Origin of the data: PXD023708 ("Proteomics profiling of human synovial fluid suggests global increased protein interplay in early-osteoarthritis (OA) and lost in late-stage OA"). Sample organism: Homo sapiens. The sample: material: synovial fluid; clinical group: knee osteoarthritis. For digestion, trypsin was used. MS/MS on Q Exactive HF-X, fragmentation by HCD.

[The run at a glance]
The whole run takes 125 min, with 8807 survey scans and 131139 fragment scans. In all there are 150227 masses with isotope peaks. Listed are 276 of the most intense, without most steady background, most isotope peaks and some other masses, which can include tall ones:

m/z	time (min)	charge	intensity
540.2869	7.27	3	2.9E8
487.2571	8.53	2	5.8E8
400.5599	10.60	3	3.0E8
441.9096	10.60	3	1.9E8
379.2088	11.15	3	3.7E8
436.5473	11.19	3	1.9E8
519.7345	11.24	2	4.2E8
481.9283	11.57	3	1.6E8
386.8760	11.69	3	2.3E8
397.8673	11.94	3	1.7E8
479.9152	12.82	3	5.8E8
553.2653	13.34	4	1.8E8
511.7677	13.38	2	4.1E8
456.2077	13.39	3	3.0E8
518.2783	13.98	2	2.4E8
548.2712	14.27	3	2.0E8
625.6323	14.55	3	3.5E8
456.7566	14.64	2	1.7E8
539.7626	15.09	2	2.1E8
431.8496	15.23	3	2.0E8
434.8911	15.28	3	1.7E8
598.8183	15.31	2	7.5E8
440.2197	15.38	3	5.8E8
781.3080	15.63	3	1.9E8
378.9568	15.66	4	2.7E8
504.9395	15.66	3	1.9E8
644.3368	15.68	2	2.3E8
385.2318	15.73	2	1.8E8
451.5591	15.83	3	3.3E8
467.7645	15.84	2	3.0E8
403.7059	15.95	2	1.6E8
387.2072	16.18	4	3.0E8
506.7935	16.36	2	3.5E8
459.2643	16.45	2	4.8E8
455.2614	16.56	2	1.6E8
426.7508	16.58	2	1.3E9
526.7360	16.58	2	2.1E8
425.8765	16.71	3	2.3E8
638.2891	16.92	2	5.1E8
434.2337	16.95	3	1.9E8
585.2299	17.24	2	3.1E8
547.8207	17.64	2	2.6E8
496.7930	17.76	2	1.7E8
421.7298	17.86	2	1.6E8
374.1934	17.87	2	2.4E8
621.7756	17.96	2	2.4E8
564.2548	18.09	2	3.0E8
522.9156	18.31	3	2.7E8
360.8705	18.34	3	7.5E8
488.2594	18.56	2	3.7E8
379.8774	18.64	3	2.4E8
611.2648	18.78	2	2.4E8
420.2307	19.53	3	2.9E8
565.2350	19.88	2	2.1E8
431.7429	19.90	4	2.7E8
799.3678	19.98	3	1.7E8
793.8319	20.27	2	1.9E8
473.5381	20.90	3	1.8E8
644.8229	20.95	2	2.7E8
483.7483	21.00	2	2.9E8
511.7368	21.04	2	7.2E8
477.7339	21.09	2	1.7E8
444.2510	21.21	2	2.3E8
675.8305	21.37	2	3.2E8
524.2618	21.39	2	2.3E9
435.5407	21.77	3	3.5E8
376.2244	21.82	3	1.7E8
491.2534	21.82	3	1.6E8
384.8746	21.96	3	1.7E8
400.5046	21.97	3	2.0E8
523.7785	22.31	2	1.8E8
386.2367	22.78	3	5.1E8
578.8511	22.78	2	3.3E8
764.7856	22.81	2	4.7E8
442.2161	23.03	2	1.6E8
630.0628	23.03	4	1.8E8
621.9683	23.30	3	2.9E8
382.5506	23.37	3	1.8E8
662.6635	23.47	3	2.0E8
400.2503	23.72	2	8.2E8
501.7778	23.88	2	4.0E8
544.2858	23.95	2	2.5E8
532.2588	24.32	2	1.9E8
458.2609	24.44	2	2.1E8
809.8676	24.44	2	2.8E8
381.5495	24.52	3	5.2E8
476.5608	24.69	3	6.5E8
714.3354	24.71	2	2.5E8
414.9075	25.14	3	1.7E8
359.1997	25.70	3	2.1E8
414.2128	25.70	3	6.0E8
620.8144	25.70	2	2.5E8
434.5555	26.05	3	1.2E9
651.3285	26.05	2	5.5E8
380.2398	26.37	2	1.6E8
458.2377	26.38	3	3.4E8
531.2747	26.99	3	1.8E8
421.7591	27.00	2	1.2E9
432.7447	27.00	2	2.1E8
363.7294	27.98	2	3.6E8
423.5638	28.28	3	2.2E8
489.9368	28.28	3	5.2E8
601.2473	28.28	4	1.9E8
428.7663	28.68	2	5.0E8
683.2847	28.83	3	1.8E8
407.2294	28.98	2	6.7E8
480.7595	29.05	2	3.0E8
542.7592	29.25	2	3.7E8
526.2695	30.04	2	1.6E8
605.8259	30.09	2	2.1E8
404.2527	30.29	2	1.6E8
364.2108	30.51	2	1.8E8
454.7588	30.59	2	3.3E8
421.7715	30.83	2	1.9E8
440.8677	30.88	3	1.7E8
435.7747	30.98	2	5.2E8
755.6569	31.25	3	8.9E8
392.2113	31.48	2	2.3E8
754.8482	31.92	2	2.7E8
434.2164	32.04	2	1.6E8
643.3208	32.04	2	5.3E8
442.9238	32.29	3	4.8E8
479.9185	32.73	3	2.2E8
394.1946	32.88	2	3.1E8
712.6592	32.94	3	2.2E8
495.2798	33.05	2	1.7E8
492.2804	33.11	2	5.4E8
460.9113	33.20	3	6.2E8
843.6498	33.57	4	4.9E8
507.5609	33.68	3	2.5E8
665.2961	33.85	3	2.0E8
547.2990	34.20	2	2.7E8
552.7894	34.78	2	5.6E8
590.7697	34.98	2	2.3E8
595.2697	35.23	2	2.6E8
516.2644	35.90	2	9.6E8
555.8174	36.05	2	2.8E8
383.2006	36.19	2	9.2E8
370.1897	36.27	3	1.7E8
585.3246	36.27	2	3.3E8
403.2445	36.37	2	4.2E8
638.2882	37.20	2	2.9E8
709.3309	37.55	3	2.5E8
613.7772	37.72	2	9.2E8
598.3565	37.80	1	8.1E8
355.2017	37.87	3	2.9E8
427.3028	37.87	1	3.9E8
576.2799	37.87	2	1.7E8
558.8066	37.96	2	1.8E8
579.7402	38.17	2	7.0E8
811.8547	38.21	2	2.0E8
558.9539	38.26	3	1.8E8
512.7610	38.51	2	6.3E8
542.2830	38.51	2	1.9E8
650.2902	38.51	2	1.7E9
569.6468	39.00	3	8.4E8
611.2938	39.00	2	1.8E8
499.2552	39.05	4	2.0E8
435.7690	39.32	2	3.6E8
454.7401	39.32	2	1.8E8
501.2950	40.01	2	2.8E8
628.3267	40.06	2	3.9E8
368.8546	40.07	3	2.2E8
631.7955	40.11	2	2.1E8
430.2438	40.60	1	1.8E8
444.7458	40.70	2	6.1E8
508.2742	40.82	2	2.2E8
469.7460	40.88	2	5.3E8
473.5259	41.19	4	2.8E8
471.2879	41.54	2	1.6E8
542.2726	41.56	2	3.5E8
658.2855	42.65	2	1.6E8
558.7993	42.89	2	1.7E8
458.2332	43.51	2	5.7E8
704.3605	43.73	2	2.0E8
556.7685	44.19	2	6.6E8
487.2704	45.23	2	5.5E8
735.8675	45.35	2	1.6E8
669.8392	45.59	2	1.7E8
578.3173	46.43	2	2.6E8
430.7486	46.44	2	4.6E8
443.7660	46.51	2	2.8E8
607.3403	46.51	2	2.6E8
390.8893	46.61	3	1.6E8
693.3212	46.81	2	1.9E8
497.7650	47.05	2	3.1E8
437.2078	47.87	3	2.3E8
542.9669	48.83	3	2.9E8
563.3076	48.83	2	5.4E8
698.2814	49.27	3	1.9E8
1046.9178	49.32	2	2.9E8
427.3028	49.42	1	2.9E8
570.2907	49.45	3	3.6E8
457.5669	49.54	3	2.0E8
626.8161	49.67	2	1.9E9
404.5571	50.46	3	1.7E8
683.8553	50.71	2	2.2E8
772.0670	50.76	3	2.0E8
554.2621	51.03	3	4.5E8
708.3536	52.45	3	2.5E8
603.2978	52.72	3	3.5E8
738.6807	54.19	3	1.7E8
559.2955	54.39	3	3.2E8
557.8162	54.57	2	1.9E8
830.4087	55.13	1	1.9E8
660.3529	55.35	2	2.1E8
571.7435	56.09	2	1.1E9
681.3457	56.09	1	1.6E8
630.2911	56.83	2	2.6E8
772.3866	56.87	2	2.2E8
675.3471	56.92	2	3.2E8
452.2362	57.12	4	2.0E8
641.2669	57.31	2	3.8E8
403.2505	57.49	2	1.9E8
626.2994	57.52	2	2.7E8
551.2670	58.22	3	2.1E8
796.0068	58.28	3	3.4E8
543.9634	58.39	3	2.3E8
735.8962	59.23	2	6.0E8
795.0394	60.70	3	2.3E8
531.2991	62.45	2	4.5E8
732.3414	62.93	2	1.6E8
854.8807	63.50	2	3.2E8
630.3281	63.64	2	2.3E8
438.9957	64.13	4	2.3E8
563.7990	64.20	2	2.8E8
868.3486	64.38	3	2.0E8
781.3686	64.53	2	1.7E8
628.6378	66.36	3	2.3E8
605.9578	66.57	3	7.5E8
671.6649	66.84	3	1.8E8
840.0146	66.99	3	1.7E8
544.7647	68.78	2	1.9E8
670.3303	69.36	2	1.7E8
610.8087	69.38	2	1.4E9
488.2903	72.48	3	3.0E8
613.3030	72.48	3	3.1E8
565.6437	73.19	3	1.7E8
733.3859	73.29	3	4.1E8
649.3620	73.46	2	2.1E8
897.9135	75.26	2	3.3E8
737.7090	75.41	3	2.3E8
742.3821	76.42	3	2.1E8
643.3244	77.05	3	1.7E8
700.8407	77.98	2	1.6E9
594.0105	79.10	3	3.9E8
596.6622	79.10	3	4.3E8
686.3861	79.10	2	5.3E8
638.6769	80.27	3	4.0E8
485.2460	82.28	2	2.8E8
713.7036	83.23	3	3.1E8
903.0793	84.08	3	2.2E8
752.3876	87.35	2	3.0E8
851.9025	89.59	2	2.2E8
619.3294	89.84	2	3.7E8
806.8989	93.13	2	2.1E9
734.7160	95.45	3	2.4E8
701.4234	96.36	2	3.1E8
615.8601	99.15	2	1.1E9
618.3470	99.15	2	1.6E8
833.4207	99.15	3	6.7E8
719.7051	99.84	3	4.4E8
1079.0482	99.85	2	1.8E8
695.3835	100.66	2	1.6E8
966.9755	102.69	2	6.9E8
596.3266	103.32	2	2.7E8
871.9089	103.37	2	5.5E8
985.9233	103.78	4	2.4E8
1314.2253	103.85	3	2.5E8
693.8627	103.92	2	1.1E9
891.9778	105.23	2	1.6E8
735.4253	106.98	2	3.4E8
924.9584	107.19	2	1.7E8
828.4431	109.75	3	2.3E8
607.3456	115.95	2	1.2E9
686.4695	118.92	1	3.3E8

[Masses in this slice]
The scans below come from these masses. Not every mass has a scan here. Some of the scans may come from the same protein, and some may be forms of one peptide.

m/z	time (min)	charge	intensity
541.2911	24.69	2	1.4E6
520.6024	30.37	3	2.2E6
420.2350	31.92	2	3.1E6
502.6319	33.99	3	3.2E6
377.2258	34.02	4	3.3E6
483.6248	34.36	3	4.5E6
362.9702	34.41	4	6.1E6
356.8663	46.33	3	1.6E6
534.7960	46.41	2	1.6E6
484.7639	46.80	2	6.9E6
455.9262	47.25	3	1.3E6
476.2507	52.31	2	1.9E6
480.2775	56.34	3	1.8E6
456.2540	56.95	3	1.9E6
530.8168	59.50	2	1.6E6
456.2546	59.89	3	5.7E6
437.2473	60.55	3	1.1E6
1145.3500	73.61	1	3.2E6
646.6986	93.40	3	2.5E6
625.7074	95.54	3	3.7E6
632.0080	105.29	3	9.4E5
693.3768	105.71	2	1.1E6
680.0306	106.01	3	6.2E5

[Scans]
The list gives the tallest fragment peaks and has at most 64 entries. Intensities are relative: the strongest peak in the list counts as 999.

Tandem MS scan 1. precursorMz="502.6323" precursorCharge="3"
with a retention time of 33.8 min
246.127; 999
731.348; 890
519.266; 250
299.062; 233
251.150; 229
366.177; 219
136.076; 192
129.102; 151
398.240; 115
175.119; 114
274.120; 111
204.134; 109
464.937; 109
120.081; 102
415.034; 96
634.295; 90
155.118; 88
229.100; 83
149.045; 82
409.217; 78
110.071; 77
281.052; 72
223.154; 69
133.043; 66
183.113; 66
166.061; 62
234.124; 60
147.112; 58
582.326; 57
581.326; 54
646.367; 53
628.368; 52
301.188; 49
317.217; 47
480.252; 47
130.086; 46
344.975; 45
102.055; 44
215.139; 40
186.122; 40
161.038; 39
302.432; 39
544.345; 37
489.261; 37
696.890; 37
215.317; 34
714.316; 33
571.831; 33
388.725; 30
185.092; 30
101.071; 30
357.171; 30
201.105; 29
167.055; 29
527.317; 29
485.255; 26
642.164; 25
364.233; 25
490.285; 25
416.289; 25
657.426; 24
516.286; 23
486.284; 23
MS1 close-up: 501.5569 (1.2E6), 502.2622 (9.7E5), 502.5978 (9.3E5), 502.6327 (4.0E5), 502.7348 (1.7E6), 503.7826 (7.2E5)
Match: LHLEGNK(+57.02)LQVLGK
P(correct): 35%
Assigned peaks:
* 147.112 = y1+
* 204.134 = y2+
* 317.217 = y3+
* 416.289 = y4+
* 544.345 = y5+
* 657.426 = y6+
* 571.831 = y10++
* 628.368 = y11++
* 696.890 = y12++
* 464.937 = y12+++
* 251.150 = b2+
* 364.233 = b3+
* 129.102 = y1-H2O+
* 130.086 = y1-NH3+
* 186.122 = y2-H2O+
* 527.317 = y5-NH3+
* 223.154 = a2+
* 101.071 = immonium Q
* 102.055 = immonium E
* 110.071 = immonium H

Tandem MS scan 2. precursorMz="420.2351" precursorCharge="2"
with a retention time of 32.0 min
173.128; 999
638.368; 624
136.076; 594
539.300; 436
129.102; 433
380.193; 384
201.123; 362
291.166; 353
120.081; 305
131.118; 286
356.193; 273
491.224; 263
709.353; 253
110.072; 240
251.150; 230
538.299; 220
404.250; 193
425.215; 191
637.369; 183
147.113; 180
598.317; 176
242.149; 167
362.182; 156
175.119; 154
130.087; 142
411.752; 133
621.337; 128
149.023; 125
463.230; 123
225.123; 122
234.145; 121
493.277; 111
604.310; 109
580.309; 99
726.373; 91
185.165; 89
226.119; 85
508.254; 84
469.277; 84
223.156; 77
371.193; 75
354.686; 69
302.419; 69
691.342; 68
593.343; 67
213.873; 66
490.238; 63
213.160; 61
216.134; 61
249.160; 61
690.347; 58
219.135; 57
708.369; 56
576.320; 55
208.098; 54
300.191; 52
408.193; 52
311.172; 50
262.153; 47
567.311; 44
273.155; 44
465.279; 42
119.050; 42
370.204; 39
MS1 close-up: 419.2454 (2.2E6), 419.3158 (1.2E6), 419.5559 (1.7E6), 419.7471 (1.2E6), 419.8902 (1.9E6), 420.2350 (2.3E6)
Match: LQELHLS
P(correct): 98%
Assigned peaks:
* 219.135 = y2+
* 356.193 = y3+
* 469.277 = y4+
* 598.317 = y5+
* 726.373 = y6+
* 242.149 = b2+
* 371.193 = b3+
* 621.337 = b5+
* 311.172 = b5++
* 201.123 = y2-H2O+
* 580.309 = y5-H2O+
* 708.369 = y6-H2O+
* 709.353 = y6-NH3+
* 354.686 = y6-H2O++
* 225.123 = b2-NH3+
* 604.310 = b5-NH3+
* 593.343 = a5+
* 362.182 = ELH-H2O internal
* 380.193 = ELH internal
* 493.277 = ELHL internal
* 508.254 = QELH internal
* 110.072 = immonium H

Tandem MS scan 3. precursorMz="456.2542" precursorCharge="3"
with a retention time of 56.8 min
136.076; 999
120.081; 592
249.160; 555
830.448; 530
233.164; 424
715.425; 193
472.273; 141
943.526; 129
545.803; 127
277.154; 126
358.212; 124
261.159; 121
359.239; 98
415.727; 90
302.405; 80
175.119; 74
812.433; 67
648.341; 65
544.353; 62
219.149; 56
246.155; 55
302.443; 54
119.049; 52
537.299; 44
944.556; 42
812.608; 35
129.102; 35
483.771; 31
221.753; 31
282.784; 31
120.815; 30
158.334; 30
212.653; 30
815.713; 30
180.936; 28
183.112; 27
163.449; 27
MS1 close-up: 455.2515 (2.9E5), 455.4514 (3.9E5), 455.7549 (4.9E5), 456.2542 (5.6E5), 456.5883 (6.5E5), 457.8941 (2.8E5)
Match: YLFLNGNK(+58.01)LAR
P(correct): 70%
Assigned peaks:
* 175.119 = y1+
* 246.155 = y2+
* 359.239 = y3+
* 830.448 = y7+
* 415.727 = y7++
* 943.526 = y8+
* 472.273 = y8++
* 545.803 = y9++
* 277.154 = b2+
* 537.299 = b4+
* 249.160 = a2+
* 233.164 = LF-CO internal
* 261.159 = LF internal
* 120.081 = immonium F
* 136.076 = immonium Y

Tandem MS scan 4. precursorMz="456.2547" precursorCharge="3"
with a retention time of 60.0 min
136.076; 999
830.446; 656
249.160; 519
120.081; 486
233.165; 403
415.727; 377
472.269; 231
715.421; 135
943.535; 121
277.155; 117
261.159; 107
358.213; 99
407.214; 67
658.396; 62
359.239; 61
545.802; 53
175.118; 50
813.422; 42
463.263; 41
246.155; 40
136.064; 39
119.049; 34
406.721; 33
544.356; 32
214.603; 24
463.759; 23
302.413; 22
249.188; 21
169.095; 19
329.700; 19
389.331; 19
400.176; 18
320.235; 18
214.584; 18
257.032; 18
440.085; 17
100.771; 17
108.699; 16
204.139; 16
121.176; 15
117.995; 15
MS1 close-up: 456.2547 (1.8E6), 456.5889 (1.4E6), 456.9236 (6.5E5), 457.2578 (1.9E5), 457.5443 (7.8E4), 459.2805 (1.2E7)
Match: unidentified

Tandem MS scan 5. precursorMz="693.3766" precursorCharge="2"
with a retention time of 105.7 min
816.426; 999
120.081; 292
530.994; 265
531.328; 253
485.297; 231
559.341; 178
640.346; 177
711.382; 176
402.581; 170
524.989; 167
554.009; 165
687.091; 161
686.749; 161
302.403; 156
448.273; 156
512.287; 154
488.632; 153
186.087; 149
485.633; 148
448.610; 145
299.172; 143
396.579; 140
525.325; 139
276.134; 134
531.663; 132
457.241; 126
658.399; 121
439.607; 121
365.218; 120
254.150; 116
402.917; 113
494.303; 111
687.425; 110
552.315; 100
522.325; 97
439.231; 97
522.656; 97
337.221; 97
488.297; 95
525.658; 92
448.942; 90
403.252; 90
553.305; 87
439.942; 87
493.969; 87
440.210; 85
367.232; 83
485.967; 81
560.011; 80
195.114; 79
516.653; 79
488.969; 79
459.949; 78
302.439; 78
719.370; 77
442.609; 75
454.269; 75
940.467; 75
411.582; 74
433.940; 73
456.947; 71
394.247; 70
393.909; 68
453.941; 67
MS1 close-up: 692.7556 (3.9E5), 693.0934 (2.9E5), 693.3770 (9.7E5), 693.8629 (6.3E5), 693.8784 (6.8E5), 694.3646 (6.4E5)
Match: NALTGLPPGLFQAS
P(correct): 80%
Assigned peaks:
* 719.370 = y7+
* 816.426 = y8+
* 186.087 = b2+
* 299.172 = b3+
* 457.241 = b5+
* 439.231 = b5-H2O+
* 440.210 = b5-NH3+
* 552.315 = b6-H2O+
* 365.218 = GLPP internal
* 512.287 = PPGLF internal
* 640.346 = PPGLFQ internal
* 120.081 = immonium F

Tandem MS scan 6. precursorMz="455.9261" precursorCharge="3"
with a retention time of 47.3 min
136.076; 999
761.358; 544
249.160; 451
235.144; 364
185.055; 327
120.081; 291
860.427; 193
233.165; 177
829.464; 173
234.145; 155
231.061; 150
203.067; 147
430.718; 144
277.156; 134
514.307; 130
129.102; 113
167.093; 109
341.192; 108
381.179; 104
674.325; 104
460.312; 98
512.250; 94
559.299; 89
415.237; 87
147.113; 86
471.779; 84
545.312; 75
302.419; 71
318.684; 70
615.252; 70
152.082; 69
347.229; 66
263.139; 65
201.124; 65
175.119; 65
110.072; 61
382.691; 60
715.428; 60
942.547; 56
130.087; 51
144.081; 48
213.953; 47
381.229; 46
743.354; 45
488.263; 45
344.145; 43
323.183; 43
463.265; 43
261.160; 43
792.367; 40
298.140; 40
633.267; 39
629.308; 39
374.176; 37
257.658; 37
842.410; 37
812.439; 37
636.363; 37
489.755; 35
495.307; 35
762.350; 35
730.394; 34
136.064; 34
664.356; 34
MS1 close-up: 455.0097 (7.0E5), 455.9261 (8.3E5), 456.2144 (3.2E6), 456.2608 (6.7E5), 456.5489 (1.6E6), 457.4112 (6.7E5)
Match: YLFLNGNK(+57.02)LAR
P(correct): 70%
Assigned peaks:
* 175.119 = y1+
* 715.428 = y6+
* 829.464 = y7+
* 415.237 = y7++
* 942.547 = y8+
* 471.779 = y8++
* 545.312 = y9++
* 277.156 = b2+
* 812.439 = y7-NH3+
* 463.265 = y8-NH3++
* 249.160 = a2+
* 120.081 = immonium F
* 136.076 = immonium Y

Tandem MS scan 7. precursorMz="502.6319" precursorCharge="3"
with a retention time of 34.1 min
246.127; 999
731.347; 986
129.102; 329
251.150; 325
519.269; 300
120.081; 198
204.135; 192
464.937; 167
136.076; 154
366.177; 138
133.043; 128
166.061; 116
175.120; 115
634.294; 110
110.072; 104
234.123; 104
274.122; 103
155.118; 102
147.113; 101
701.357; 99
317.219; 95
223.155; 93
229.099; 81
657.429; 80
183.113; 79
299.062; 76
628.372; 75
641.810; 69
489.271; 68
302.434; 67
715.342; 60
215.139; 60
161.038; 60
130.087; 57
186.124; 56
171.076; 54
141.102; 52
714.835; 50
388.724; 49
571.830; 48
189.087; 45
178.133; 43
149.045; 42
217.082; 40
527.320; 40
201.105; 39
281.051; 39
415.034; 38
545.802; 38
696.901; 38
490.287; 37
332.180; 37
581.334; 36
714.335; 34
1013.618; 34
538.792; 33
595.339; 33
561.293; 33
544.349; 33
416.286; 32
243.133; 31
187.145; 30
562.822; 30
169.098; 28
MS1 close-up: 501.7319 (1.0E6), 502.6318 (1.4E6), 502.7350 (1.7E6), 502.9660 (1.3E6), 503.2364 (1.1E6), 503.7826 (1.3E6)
Match: LHLEGNK(+57.02)LQVLGK
P(correct): 70%
Assigned peaks:
* 147.113 = y1+
* 204.135 = y2+
* 317.219 = y3+
* 416.286 = y4+
* 544.349 = y5+
* 657.429 = y6+
* 1013.618 = y9+
* 571.830 = y10++
* 628.372 = y11++
* 696.901 = y12++
* 464.937 = y12+++
* 251.150 = b2+
* 545.802 = b9++
* 595.339 = b10++
* 129.102 = y1-H2O+
* 130.087 = y1-NH3+
* 186.124 = y2-H2O+
* 527.320 = y5-NH3+
* 562.822 = y10-H2O++
* 223.155 = a2+
* 110.072 = immonium H

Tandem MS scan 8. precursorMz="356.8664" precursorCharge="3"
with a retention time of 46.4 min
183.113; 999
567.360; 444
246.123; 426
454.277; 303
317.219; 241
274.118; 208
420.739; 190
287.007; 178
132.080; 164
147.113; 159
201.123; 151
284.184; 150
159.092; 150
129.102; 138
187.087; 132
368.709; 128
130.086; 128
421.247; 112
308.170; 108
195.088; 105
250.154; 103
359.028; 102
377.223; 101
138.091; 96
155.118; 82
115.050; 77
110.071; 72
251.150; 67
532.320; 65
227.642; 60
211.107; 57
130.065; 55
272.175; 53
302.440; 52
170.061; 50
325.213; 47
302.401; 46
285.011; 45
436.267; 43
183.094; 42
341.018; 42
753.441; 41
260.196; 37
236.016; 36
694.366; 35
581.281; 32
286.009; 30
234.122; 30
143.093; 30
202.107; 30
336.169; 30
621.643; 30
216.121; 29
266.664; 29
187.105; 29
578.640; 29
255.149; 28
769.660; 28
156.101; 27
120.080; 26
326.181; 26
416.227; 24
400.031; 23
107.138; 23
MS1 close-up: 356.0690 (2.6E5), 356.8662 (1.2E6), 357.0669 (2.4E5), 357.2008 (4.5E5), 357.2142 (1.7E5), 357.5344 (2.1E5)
Match: EVSWLHGLK
P(correct): 99%
Assigned peaks:
* 147.113 = y1+
* 260.196 = y2+
* 317.219 = y3+
* 454.277 = y4+
* 227.642 = y4++
* 567.360 = y5+
* 284.184 = y5++
* 753.441 = y6+
* 377.223 = y6++
* 420.739 = y7++
* 129.102 = y1-H2O+
* 130.086 = y1-NH3+
* 436.267 = y4-H2O+
* 368.709 = y6-NH3++
* 211.107 = b2-H2O+
* 201.123 = a2+
* 308.170 = LHG internal
* 110.071 = immonium H
* 159.092 = immonium W

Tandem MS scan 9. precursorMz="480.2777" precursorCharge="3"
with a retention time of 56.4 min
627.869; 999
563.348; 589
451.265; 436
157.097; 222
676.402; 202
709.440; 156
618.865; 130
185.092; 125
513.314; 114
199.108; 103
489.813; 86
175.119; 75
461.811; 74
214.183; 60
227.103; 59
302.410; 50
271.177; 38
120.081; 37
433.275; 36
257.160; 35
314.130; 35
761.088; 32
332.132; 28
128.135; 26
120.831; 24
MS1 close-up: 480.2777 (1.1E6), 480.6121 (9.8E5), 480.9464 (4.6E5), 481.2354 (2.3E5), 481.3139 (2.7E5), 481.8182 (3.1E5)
Match: SPEFLRPVPQLR
P(correct): 99%
Assigned peaks:
* 175.119 = y1+
* 513.314 = y4+
* 257.160 = y4++
* 709.440 = y6+
* 433.275 = y7++
* 489.813 = y8++
* 563.348 = y9++
* 627.869 = y10++
* 676.402 = y11++
* 451.265 = y11+++
* 185.092 = b2+
* 314.130 = b3+
* 271.177 = y2-NH3+
* 618.865 = y10-H2O++
* 157.097 = a2+
* 199.108 = PE-CO internal
* 227.103 = PE internal
* 120.081 = immonium F

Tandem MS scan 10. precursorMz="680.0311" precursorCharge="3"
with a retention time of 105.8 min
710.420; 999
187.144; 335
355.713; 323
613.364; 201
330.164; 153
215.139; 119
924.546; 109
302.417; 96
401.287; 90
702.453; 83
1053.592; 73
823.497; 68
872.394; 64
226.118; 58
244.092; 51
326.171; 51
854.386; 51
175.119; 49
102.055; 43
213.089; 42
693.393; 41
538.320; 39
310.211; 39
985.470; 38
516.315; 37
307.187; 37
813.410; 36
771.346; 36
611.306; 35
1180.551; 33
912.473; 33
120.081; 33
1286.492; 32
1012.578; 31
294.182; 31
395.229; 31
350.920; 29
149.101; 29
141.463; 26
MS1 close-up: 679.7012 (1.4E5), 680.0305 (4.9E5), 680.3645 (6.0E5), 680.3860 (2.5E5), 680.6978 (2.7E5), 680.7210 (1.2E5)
Match: TLDLGEN(+0.98)QLETLPPDLLR
P(correct): 80%
Runners-up: TLDLGENQ(+0.98)LETLPPDLLR - 20%
Too few site-determining ions to place the modification firmly.
Assigned peaks, assuming the first:
* 175.119 = y1+
* 401.287 = y3+
* 516.315 = y4+
* 613.364 = y5+
* 307.187 = y5++
* 710.420 = y6+
* 355.713 = y6++
* 823.497 = y7+
* 924.546 = y8+
* 1053.592 = y9+
* 912.473 = y16++
* 215.139 = b2+
* 330.164 = b3+
* 872.394 = b8+
* 985.470 = b9+
* 693.393 = y6-NH3+
* 611.306 = b6-H2O+
* 854.386 = b8-H2O+
* 187.144 = a2+
* 213.089 = PD internal
* 244.092 = N(+0.98)Q internal
* 326.171 = PDL internal
* 102.055 = immonium E

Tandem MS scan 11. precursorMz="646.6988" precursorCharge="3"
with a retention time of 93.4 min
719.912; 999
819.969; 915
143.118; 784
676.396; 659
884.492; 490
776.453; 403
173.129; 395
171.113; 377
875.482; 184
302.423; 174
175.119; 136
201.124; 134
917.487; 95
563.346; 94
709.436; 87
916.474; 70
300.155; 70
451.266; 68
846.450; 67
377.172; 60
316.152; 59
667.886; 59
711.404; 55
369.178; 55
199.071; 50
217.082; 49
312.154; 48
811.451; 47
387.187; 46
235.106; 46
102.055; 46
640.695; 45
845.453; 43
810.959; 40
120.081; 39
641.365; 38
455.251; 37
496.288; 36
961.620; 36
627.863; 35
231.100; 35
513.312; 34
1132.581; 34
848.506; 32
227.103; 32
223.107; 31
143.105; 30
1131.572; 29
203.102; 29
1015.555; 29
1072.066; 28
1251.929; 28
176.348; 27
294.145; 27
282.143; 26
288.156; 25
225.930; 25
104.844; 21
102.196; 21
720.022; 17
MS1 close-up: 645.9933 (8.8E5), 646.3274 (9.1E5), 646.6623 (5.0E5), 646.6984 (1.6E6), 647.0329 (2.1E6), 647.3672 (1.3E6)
Compared with scan 9, the neutral mass is about 499.26 Da heavier. Recurring here: scan 9's y1+, y4+, y6+, y9++, y10++ and y11++.
Match: GLESLSPEFLRPVPQLR
P(correct): 99%
Assigned peaks:
* 175.119 = y1+
* 513.312 = y4+
* 709.436 = y6+
* 563.346 = y9++
* 627.863 = y10++
* 676.396 = y11++
* 719.912 = y12++
* 776.453 = y13++
* 819.969 = y14++
* 884.492 = y15++
* 171.113 = b2+
* 300.155 = b3+
* 387.187 = b4+
* 496.288 = y4-NH3+
* 848.506 = y7-NH3+
* 667.886 = y11-NH3++
* 711.404 = y12-NH3++
* 810.959 = y14-H2O++
* 811.451 = y14-NH3++
* 875.482 = y15-H2O++
* 282.143 = b3-H2O+
* 369.178 = b4-H2O+
* 143.118 = a2+
* 640.695 = prec-H2O+++
* 173.129 = SL-CO internal
* 199.071 = ES-H2O internal
* 201.124 = SL internal
* 217.082 = ES internal
* 227.103 = PE internal
* 288.156 = SLS internal
* 102.055 = immonium E
* 120.081 = immonium F

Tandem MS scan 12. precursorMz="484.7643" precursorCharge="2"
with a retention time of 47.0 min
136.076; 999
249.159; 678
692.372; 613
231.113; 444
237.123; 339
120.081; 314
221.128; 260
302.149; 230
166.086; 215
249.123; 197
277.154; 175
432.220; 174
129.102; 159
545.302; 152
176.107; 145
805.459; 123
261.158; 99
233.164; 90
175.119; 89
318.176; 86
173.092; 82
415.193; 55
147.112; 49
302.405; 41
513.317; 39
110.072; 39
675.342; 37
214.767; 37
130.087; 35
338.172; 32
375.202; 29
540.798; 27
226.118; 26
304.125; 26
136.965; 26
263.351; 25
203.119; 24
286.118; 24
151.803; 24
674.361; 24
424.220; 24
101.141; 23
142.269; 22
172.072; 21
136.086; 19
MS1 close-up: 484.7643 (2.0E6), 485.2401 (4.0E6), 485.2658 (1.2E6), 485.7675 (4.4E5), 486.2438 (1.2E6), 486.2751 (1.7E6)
Match: YLFLNGNK
P(correct): 99%
Assigned peaks:
* 147.112 = y1+
* 261.158 = y2+
* 318.176 = y3+
* 432.220 = y4+
* 545.302 = y5+
* 692.372 = y6+
* 805.459 = y7+
* 277.154 = b2+
* 424.220 = b3+
* 129.102 = y1-H2O+
* 130.087 = y1-NH3+
* 415.193 = y4-NH3+
* 675.342 = y6-NH3+
* 338.172 = y6-NH3++
* 249.159 = a2+
* 172.072 = NG internal
* 375.202 = FLN internal
* 120.081 = immonium F
* 136.076 = immonium Y

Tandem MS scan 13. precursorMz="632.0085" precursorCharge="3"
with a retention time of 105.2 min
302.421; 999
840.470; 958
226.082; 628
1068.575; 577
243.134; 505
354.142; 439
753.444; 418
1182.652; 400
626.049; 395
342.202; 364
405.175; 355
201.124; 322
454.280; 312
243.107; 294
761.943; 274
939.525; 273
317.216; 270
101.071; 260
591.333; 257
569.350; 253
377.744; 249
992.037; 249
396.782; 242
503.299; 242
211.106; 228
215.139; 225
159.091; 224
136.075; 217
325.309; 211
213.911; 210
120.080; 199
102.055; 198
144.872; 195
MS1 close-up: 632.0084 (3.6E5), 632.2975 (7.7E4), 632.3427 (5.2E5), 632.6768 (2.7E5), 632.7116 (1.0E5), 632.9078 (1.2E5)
Compared with scan 8, the neutral mass is about 825.43 Da heavier. Recurring here: scan 8's y3+, y4+ and y6+.
Match: ENQLEVLEVSWLHGLK
P(correct): 99%
Assigned peaks:
* 317.216 = y3+
* 454.280 = y4+
* 753.444 = y6+
* 840.470 = y7+
* 939.525 = y8+
* 1068.575 = y9+
* 591.333 = y10++
* 761.943 = y13++
* 226.082 = b2-H2O+
* 354.142 = b3-H2O+
* 102.055 = a1+
* 215.139 = LE-CO internal
* 243.107 = NQ internal
* 243.134 = LE internal
* 342.202 = LEV internal
* 101.071 = immonium Q
* 159.091 = immonium W

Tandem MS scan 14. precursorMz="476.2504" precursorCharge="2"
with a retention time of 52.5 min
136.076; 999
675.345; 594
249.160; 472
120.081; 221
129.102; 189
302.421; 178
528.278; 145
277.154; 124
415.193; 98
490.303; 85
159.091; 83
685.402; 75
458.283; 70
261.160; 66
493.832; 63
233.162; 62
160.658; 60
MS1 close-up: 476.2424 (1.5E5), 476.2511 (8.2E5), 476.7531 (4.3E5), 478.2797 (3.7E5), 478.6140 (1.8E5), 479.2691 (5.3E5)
Match: YLFLN(-17.03)GNK
P(correct): 45%
Runners-up: YLFLNGN(-17.03)K - 25%
Too few site-determining ions to place the modification firmly.
Assigned peaks, assuming the first:
* 415.193 = y4+
* 528.278 = y5+
* 675.345 = y6+
* 277.154 = b2+
* 129.102 = y1-H2O+
* 249.160 = a2+
* 233.162 = LF-CO internal
* 261.160 = LF internal
* 120.081 = immonium F
* 136.076 = immonium Y

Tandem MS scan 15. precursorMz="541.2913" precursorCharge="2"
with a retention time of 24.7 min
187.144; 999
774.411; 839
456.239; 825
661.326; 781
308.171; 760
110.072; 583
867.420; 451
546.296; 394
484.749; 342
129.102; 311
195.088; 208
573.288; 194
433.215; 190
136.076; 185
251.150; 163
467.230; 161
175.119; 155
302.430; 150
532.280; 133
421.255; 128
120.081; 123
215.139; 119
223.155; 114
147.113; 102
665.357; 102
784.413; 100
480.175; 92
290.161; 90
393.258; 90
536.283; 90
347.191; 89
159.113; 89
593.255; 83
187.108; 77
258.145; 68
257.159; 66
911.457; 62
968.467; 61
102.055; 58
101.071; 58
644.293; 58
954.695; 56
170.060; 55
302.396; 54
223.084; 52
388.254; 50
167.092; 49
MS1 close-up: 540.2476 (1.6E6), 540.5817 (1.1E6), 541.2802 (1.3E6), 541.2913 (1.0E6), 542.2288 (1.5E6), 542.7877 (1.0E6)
Match: LGHLDLSGNR
P(correct): 99%
Assigned peaks:
* 175.119 = y1+
* 433.215 = y4+
* 546.296 = y5+
* 661.326 = y6+
* 774.411 = y7+
* 456.239 = y8++
* 484.749 = y9++
* 308.171 = b3+
* 421.255 = b4+
* 536.283 = b5+
* 290.161 = b3-H2O+
* 393.258 = a4+
* 532.280 = prec-H2O++
* 167.092 = GH-CO internal
* 195.088 = GH internal
* 223.155 = HL-CO internal
* 251.150 = HL internal
* 258.145 = LSG internal
* 110.072 = immonium H

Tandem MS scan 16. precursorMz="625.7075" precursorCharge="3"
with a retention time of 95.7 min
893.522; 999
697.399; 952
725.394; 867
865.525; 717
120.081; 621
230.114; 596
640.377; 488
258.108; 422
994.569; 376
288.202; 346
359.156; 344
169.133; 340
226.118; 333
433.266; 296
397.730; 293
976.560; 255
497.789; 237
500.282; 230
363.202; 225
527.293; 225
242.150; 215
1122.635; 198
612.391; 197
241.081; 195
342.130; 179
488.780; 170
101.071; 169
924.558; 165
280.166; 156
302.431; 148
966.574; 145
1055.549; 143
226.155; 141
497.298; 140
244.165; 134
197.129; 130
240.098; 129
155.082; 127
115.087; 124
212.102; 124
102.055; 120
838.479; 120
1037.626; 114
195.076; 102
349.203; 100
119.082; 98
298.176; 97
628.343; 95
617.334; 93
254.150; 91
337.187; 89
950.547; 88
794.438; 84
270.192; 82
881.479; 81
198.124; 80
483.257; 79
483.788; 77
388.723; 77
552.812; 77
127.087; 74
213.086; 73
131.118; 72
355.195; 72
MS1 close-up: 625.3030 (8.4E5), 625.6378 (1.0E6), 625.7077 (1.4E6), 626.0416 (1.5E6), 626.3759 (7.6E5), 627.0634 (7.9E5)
Match: LQVLGK(+57.02)DLLLPQPDLR
P(correct): 35%
Assigned peaks:
* 288.202 = y2+
* 500.282 = y4+
* 628.343 = y5+
* 725.394 = y6+
* 363.202 = y6++
* 838.479 = y7+
* 242.150 = b2+
* 924.558 = b8+
* 1037.626 = b9+
* 270.192 = y2-H2O+
* 483.257 = y4-NH3+
* 794.438 = b7-NH3+
* 397.730 = b7-NH3++
* 101.071 = immonium Q

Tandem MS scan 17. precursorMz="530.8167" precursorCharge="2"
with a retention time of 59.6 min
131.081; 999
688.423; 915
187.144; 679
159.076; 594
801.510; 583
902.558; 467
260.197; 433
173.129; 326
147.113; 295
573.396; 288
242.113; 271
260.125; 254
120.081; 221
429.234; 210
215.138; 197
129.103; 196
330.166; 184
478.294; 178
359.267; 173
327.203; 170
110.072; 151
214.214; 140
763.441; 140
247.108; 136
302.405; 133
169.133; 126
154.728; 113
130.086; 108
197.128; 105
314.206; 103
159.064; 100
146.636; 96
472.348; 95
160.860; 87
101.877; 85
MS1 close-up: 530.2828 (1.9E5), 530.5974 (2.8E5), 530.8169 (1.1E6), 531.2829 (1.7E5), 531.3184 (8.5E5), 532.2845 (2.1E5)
Match: SATLDTLVLK
P(correct): 99%
Assigned peaks:
* 147.113 = y1+
* 260.197 = y2+
* 359.267 = y3+
* 472.348 = y4+
* 573.396 = y5+
* 688.423 = y6+
* 801.510 = y7+
* 902.558 = y8+
* 159.076 = b2+
* 260.125 = b3+
* 129.103 = y1-H2O+
* 130.086 = y1-NH3+
* 478.294 = y9-H2O++
* 242.113 = b3-H2O+
* 131.081 = a2+
* 187.144 = TL-CO internal
* 197.128 = TL-H2O internal
* 215.138 = TL internal
* 314.206 = TLV internal
* 330.166 = TLD internal
* 429.234 = DTLV internal

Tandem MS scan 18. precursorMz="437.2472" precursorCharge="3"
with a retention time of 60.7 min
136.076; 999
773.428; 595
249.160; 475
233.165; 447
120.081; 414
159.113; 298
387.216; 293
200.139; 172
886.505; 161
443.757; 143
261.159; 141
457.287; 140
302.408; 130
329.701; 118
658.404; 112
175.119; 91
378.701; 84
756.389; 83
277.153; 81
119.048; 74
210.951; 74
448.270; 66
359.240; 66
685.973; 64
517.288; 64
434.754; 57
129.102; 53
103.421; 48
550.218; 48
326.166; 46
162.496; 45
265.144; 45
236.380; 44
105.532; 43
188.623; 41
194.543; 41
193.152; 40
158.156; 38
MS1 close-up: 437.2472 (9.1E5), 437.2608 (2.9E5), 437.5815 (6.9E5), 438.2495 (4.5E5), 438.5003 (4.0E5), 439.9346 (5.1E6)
Compared with scan 12, this peptide measures about 341.21 Da heavier. The peaks in common include that scan's b2+. Shifted by that mass: that scan's y4+ to 773.428 (y7+ here), y5+ to 886.505 (y8+ here).
Match: YLFLN(+0.98)GNKLAR
P(correct): 98%
Assigned peaks:
* 175.119 = y1+
* 359.240 = y3+
* 658.404 = y6+
* 329.701 = y6++
* 773.428 = y7+
* 387.216 = y7++
* 886.505 = y8+
* 443.757 = y8++
* 517.288 = y9++
* 277.153 = b2+
* 756.389 = y7-NH3+
* 378.701 = y7-NH3++
* 249.160 = a2+
* 233.165 = LF-CO internal
* 261.159 = LF internal
* 120.081 = immonium F
* 136.076 = immonium Y

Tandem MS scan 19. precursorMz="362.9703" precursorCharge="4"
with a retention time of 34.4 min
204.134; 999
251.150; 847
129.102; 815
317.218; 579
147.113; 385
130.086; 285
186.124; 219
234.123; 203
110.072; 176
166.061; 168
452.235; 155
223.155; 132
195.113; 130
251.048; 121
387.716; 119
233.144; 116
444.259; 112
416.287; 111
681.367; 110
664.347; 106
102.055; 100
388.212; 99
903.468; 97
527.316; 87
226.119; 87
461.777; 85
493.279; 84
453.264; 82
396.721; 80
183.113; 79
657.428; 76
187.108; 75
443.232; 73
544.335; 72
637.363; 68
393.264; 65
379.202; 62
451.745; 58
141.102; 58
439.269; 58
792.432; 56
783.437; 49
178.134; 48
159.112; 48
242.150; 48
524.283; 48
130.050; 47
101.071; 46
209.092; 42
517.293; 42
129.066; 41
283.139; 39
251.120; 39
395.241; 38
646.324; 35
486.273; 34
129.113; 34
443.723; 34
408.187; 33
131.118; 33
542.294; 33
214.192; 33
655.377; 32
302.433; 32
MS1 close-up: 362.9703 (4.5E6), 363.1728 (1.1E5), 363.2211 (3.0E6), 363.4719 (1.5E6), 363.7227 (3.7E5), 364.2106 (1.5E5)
Match: LHLEGNKLQVLGK
P(correct): 99%
Assigned peaks:
* 147.113 = y1+
* 204.134 = y2+
* 317.218 = y3+
* 159.112 = y3++
* 416.287 = y4+
* 657.428 = y6+
* 393.264 = y7++
* 251.150 = b2+
* 493.279 = b4+
* 664.347 = b6+
* 792.432 = b7+
* 396.721 = b7++
* 453.264 = b8++
* 517.293 = b9++
* 129.102 = y1-H2O+
* 130.086 = y1-NH3+
* 186.124 = y2-H2O+
* 187.108 = y2-NH3+
* 527.316 = y5-NH3+
* 646.324 = b6-H2O+
* 387.716 = b7-H2O++
* 388.212 = b7-NH3++
* 444.259 = b8-H2O++
* 223.155 = a2+
* 242.150 = LQ internal
* 101.071 = immonium Q
* 102.055 = immonium E
* 110.072 = immonium H

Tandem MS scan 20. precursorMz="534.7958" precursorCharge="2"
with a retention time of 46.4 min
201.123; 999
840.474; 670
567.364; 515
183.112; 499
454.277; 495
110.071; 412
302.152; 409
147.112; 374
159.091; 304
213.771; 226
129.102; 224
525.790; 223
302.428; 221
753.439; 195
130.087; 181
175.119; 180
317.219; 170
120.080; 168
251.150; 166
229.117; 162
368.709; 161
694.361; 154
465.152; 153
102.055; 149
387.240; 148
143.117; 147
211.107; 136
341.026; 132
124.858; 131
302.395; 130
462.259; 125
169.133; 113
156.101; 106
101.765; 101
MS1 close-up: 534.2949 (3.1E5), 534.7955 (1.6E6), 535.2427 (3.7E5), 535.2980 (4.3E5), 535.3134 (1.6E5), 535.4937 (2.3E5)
Same neutral mass as scan 8, at another charge and at about the same time. Recurring here: scan 8's y1+, y3+, y4+, y5+ and y6+.
Match: EVSWLHGLK
P(correct): 99%
Assigned peaks:
* 147.112 = y1+
* 317.219 = y3+
* 454.277 = y4+
* 567.364 = y5+
* 753.439 = y6+
* 840.474 = y7+
* 229.117 = b2+
* 129.102 = y1-H2O+
* 130.087 = y1-NH3+
* 368.709 = y6-NH3++
* 211.107 = b2-H2O+
* 102.055 = a1+
* 201.123 = a2+
* 525.790 = prec-H2O++
* 251.150 = LH internal
* 110.071 = immonium H
* 159.091 = immonium W

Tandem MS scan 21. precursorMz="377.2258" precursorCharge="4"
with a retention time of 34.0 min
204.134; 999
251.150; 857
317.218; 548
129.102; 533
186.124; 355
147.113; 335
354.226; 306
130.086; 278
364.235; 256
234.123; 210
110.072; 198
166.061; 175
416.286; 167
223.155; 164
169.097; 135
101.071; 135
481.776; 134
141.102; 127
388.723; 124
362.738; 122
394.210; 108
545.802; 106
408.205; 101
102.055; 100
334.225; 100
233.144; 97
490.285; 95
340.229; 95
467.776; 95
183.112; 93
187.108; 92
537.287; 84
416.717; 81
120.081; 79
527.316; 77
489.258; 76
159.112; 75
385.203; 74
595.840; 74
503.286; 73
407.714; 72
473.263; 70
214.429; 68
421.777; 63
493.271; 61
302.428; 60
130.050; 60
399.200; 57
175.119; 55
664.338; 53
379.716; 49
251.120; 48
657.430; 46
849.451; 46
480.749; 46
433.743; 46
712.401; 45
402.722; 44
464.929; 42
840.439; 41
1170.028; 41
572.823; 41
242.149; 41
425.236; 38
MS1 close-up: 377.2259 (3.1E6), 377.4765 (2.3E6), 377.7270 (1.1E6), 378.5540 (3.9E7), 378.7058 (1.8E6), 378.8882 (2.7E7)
Relative to scan 19, the neutral mass is about 57.02 Da heavier. Shared peaks include that scan's b4+, b6+, y1+, y2+, y3+, y3++, y4+ and y6+. Shifted by that mass, divided by the ion's charge: scan 19's b7+ to 849.451, b7++ to 425.236, b8++ to 481.776, b9++ to 545.802, y7++ to 421.777.
Match: LHLEGNK(+57.02)LQVLGK
P(correct): 90%
Assigned peaks:
* 147.113 = y1+
* 204.134 = y2+
* 317.218 = y3+
* 159.112 = y3++
* 416.286 = y4+
* 657.430 = y6+
* 421.777 = y7++
* 464.929 = y12+++
* 251.150 = b2+
* 364.235 = b3+
* 493.271 = b4+
* 664.338 = b6+
* 849.451 = b7+
* 425.236 = b7++
* 481.776 = b8++
* 545.802 = b9++
* 129.102 = y1-H2O+
* 130.086 = y1-NH3+
* 186.124 = y2-H2O+
* 187.108 = y2-NH3+
* 527.316 = y5-NH3+
* 233.144 = b2-H2O+
* 416.717 = b7-NH3++
* 473.263 = b8-NH3++
* 537.287 = b9-NH3++
* 223.155 = a2+
* 242.149 = LQ internal
* 101.071 = immonium Q
* 102.055 = immonium E
* 110.072 = immonium H

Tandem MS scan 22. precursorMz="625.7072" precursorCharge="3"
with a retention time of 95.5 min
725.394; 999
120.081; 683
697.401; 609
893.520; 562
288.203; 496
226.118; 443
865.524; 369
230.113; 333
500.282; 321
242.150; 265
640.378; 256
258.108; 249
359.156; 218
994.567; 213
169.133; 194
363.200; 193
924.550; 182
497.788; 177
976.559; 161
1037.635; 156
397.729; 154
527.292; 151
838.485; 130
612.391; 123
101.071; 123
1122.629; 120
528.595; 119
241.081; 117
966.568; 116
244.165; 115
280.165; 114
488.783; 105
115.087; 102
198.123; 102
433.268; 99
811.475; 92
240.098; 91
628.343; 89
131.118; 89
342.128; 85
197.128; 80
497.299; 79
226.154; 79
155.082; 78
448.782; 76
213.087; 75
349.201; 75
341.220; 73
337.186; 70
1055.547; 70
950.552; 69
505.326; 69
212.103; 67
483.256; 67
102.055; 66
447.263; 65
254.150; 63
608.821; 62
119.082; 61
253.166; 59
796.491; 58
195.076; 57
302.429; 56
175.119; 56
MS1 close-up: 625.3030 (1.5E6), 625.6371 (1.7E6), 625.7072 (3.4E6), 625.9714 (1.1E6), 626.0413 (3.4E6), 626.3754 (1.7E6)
Match: LQVLGK(+57.02)DLLLPQPDLR
P(correct): 65%
Runners-up: LQVLGKD(+57.02)LLLPQPDLR - 5%
Too few site-determining ions to place the modification firmly.
Assigned peaks, assuming the first:
* 175.119 = y1+
* 288.203 = y2+
* 500.282 = y4+
* 628.343 = y5+
* 725.394 = y6+
* 363.200 = y6++
* 838.485 = y7+
* 242.150 = b2+
* 341.220 = b3+
* 924.550 = b8+
* 1037.635 = b9+
* 483.256 = y4-NH3+
* 101.071 = immonium Q

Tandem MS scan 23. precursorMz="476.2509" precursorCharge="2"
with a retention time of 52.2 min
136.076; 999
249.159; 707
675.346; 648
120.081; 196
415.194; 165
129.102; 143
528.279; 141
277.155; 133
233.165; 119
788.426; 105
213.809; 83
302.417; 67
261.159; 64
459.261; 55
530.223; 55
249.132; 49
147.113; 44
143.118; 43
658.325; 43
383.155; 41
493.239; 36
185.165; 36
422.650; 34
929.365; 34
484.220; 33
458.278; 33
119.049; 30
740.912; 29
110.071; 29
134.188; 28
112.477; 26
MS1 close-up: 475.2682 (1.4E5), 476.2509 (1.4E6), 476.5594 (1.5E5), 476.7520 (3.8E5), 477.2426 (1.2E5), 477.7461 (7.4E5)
Against scan 12, the neutral mass is about 17.03 Da lighter. Recurring here: scan 12's b2+, y1+ and y2+. Shifted by that mass: scan 12's y4+ to 415.194, y5+ to 528.279, y6+ to 675.346, y7+ to 788.426.
Match: YLFLN(-17.03)GNK
P(correct): 60%
Runners-up: YLFLNGN(-17.03)K - 10%
Too few site-determining ions to place the modification firmly.
Assigned peaks, assuming the first:
* 147.113 = y1+
* 261.159 = y2+
* 415.194 = y4+
* 528.279 = y5+
* 675.346 = y6+
* 788.426 = y7+
* 277.155 = b2+
* 129.102 = y1-H2O+
* 658.325 = y6-NH3+
* 249.159 = a2+
* 120.081 = immonium F
* 136.076 = immonium Y

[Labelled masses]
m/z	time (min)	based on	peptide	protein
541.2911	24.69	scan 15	LGHLDLSGNR	LRG1
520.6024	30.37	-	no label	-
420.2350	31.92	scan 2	LQELHLS	LRG1 (or a close relative)
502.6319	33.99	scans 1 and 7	LHLEGNK(+57.02)LQVLGK (uncertain)	LRG1, if the peptide is right
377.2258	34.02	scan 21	LHLEGNK(+57.02)LQVLGK	LRG1
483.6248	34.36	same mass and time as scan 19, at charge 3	LHLEGNKLQVLGK	LRG1
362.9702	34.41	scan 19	LHLEGNKLQVLGK	LRG1
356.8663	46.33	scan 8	EVSWLHGLK	LRG1
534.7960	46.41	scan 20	EVSWLHGLK	LRG1
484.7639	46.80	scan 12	YLFLNGNK	LRG1
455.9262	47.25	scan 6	YLFLNGNK(+57.02)LAR (uncertain)	LRG1, if the peptide is right
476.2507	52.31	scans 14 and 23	YLFLN(-17.03)GNK (uncertain)	LRG1, if the peptide is right
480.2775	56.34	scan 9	SPEFLRPVPQLR	LRG1
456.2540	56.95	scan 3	YLFLNGNK(+58.01)LAR (uncertain)	LRG1, if the peptide is right
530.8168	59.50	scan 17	SATLDTLVLK	LRG1
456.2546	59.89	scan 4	no label	-
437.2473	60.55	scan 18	YLFLN(+0.98)GNKLAR	LRG1
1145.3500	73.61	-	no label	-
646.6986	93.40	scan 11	GLESLSPEFLRPVPQLR	LRG1
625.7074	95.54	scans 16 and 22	LQVLGK(+57.02)DLLLPQPDLR (uncertain)	LRG1, if the peptide is right
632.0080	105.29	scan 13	ENQLEVLEVSWLHGLK	LRG1
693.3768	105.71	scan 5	NALTGLPPGLFQAS (uncertain)	LRG1, if the peptide is right
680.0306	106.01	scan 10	TLDLGEN(+0.98)QLETLPPDLLR (site uncertain)	LRG1

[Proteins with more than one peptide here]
- Scans 2, 8, 9, 10, 11, 12, 13, 15, 17, 18, 19, 20 and 21: 11 peptides of Leucine-rich alpha-2-glycoprotein (LRG1, P02750). These scans cover residues 94-100, 103-119, 139-164, 166-175, 192-209, 217-229 and 240-250 of its 347 residues. 1 of the peptides could also come from a close relative. Scans 1, 3, 5, 6, 7, 14, 16, 22 and 23 may belong here too.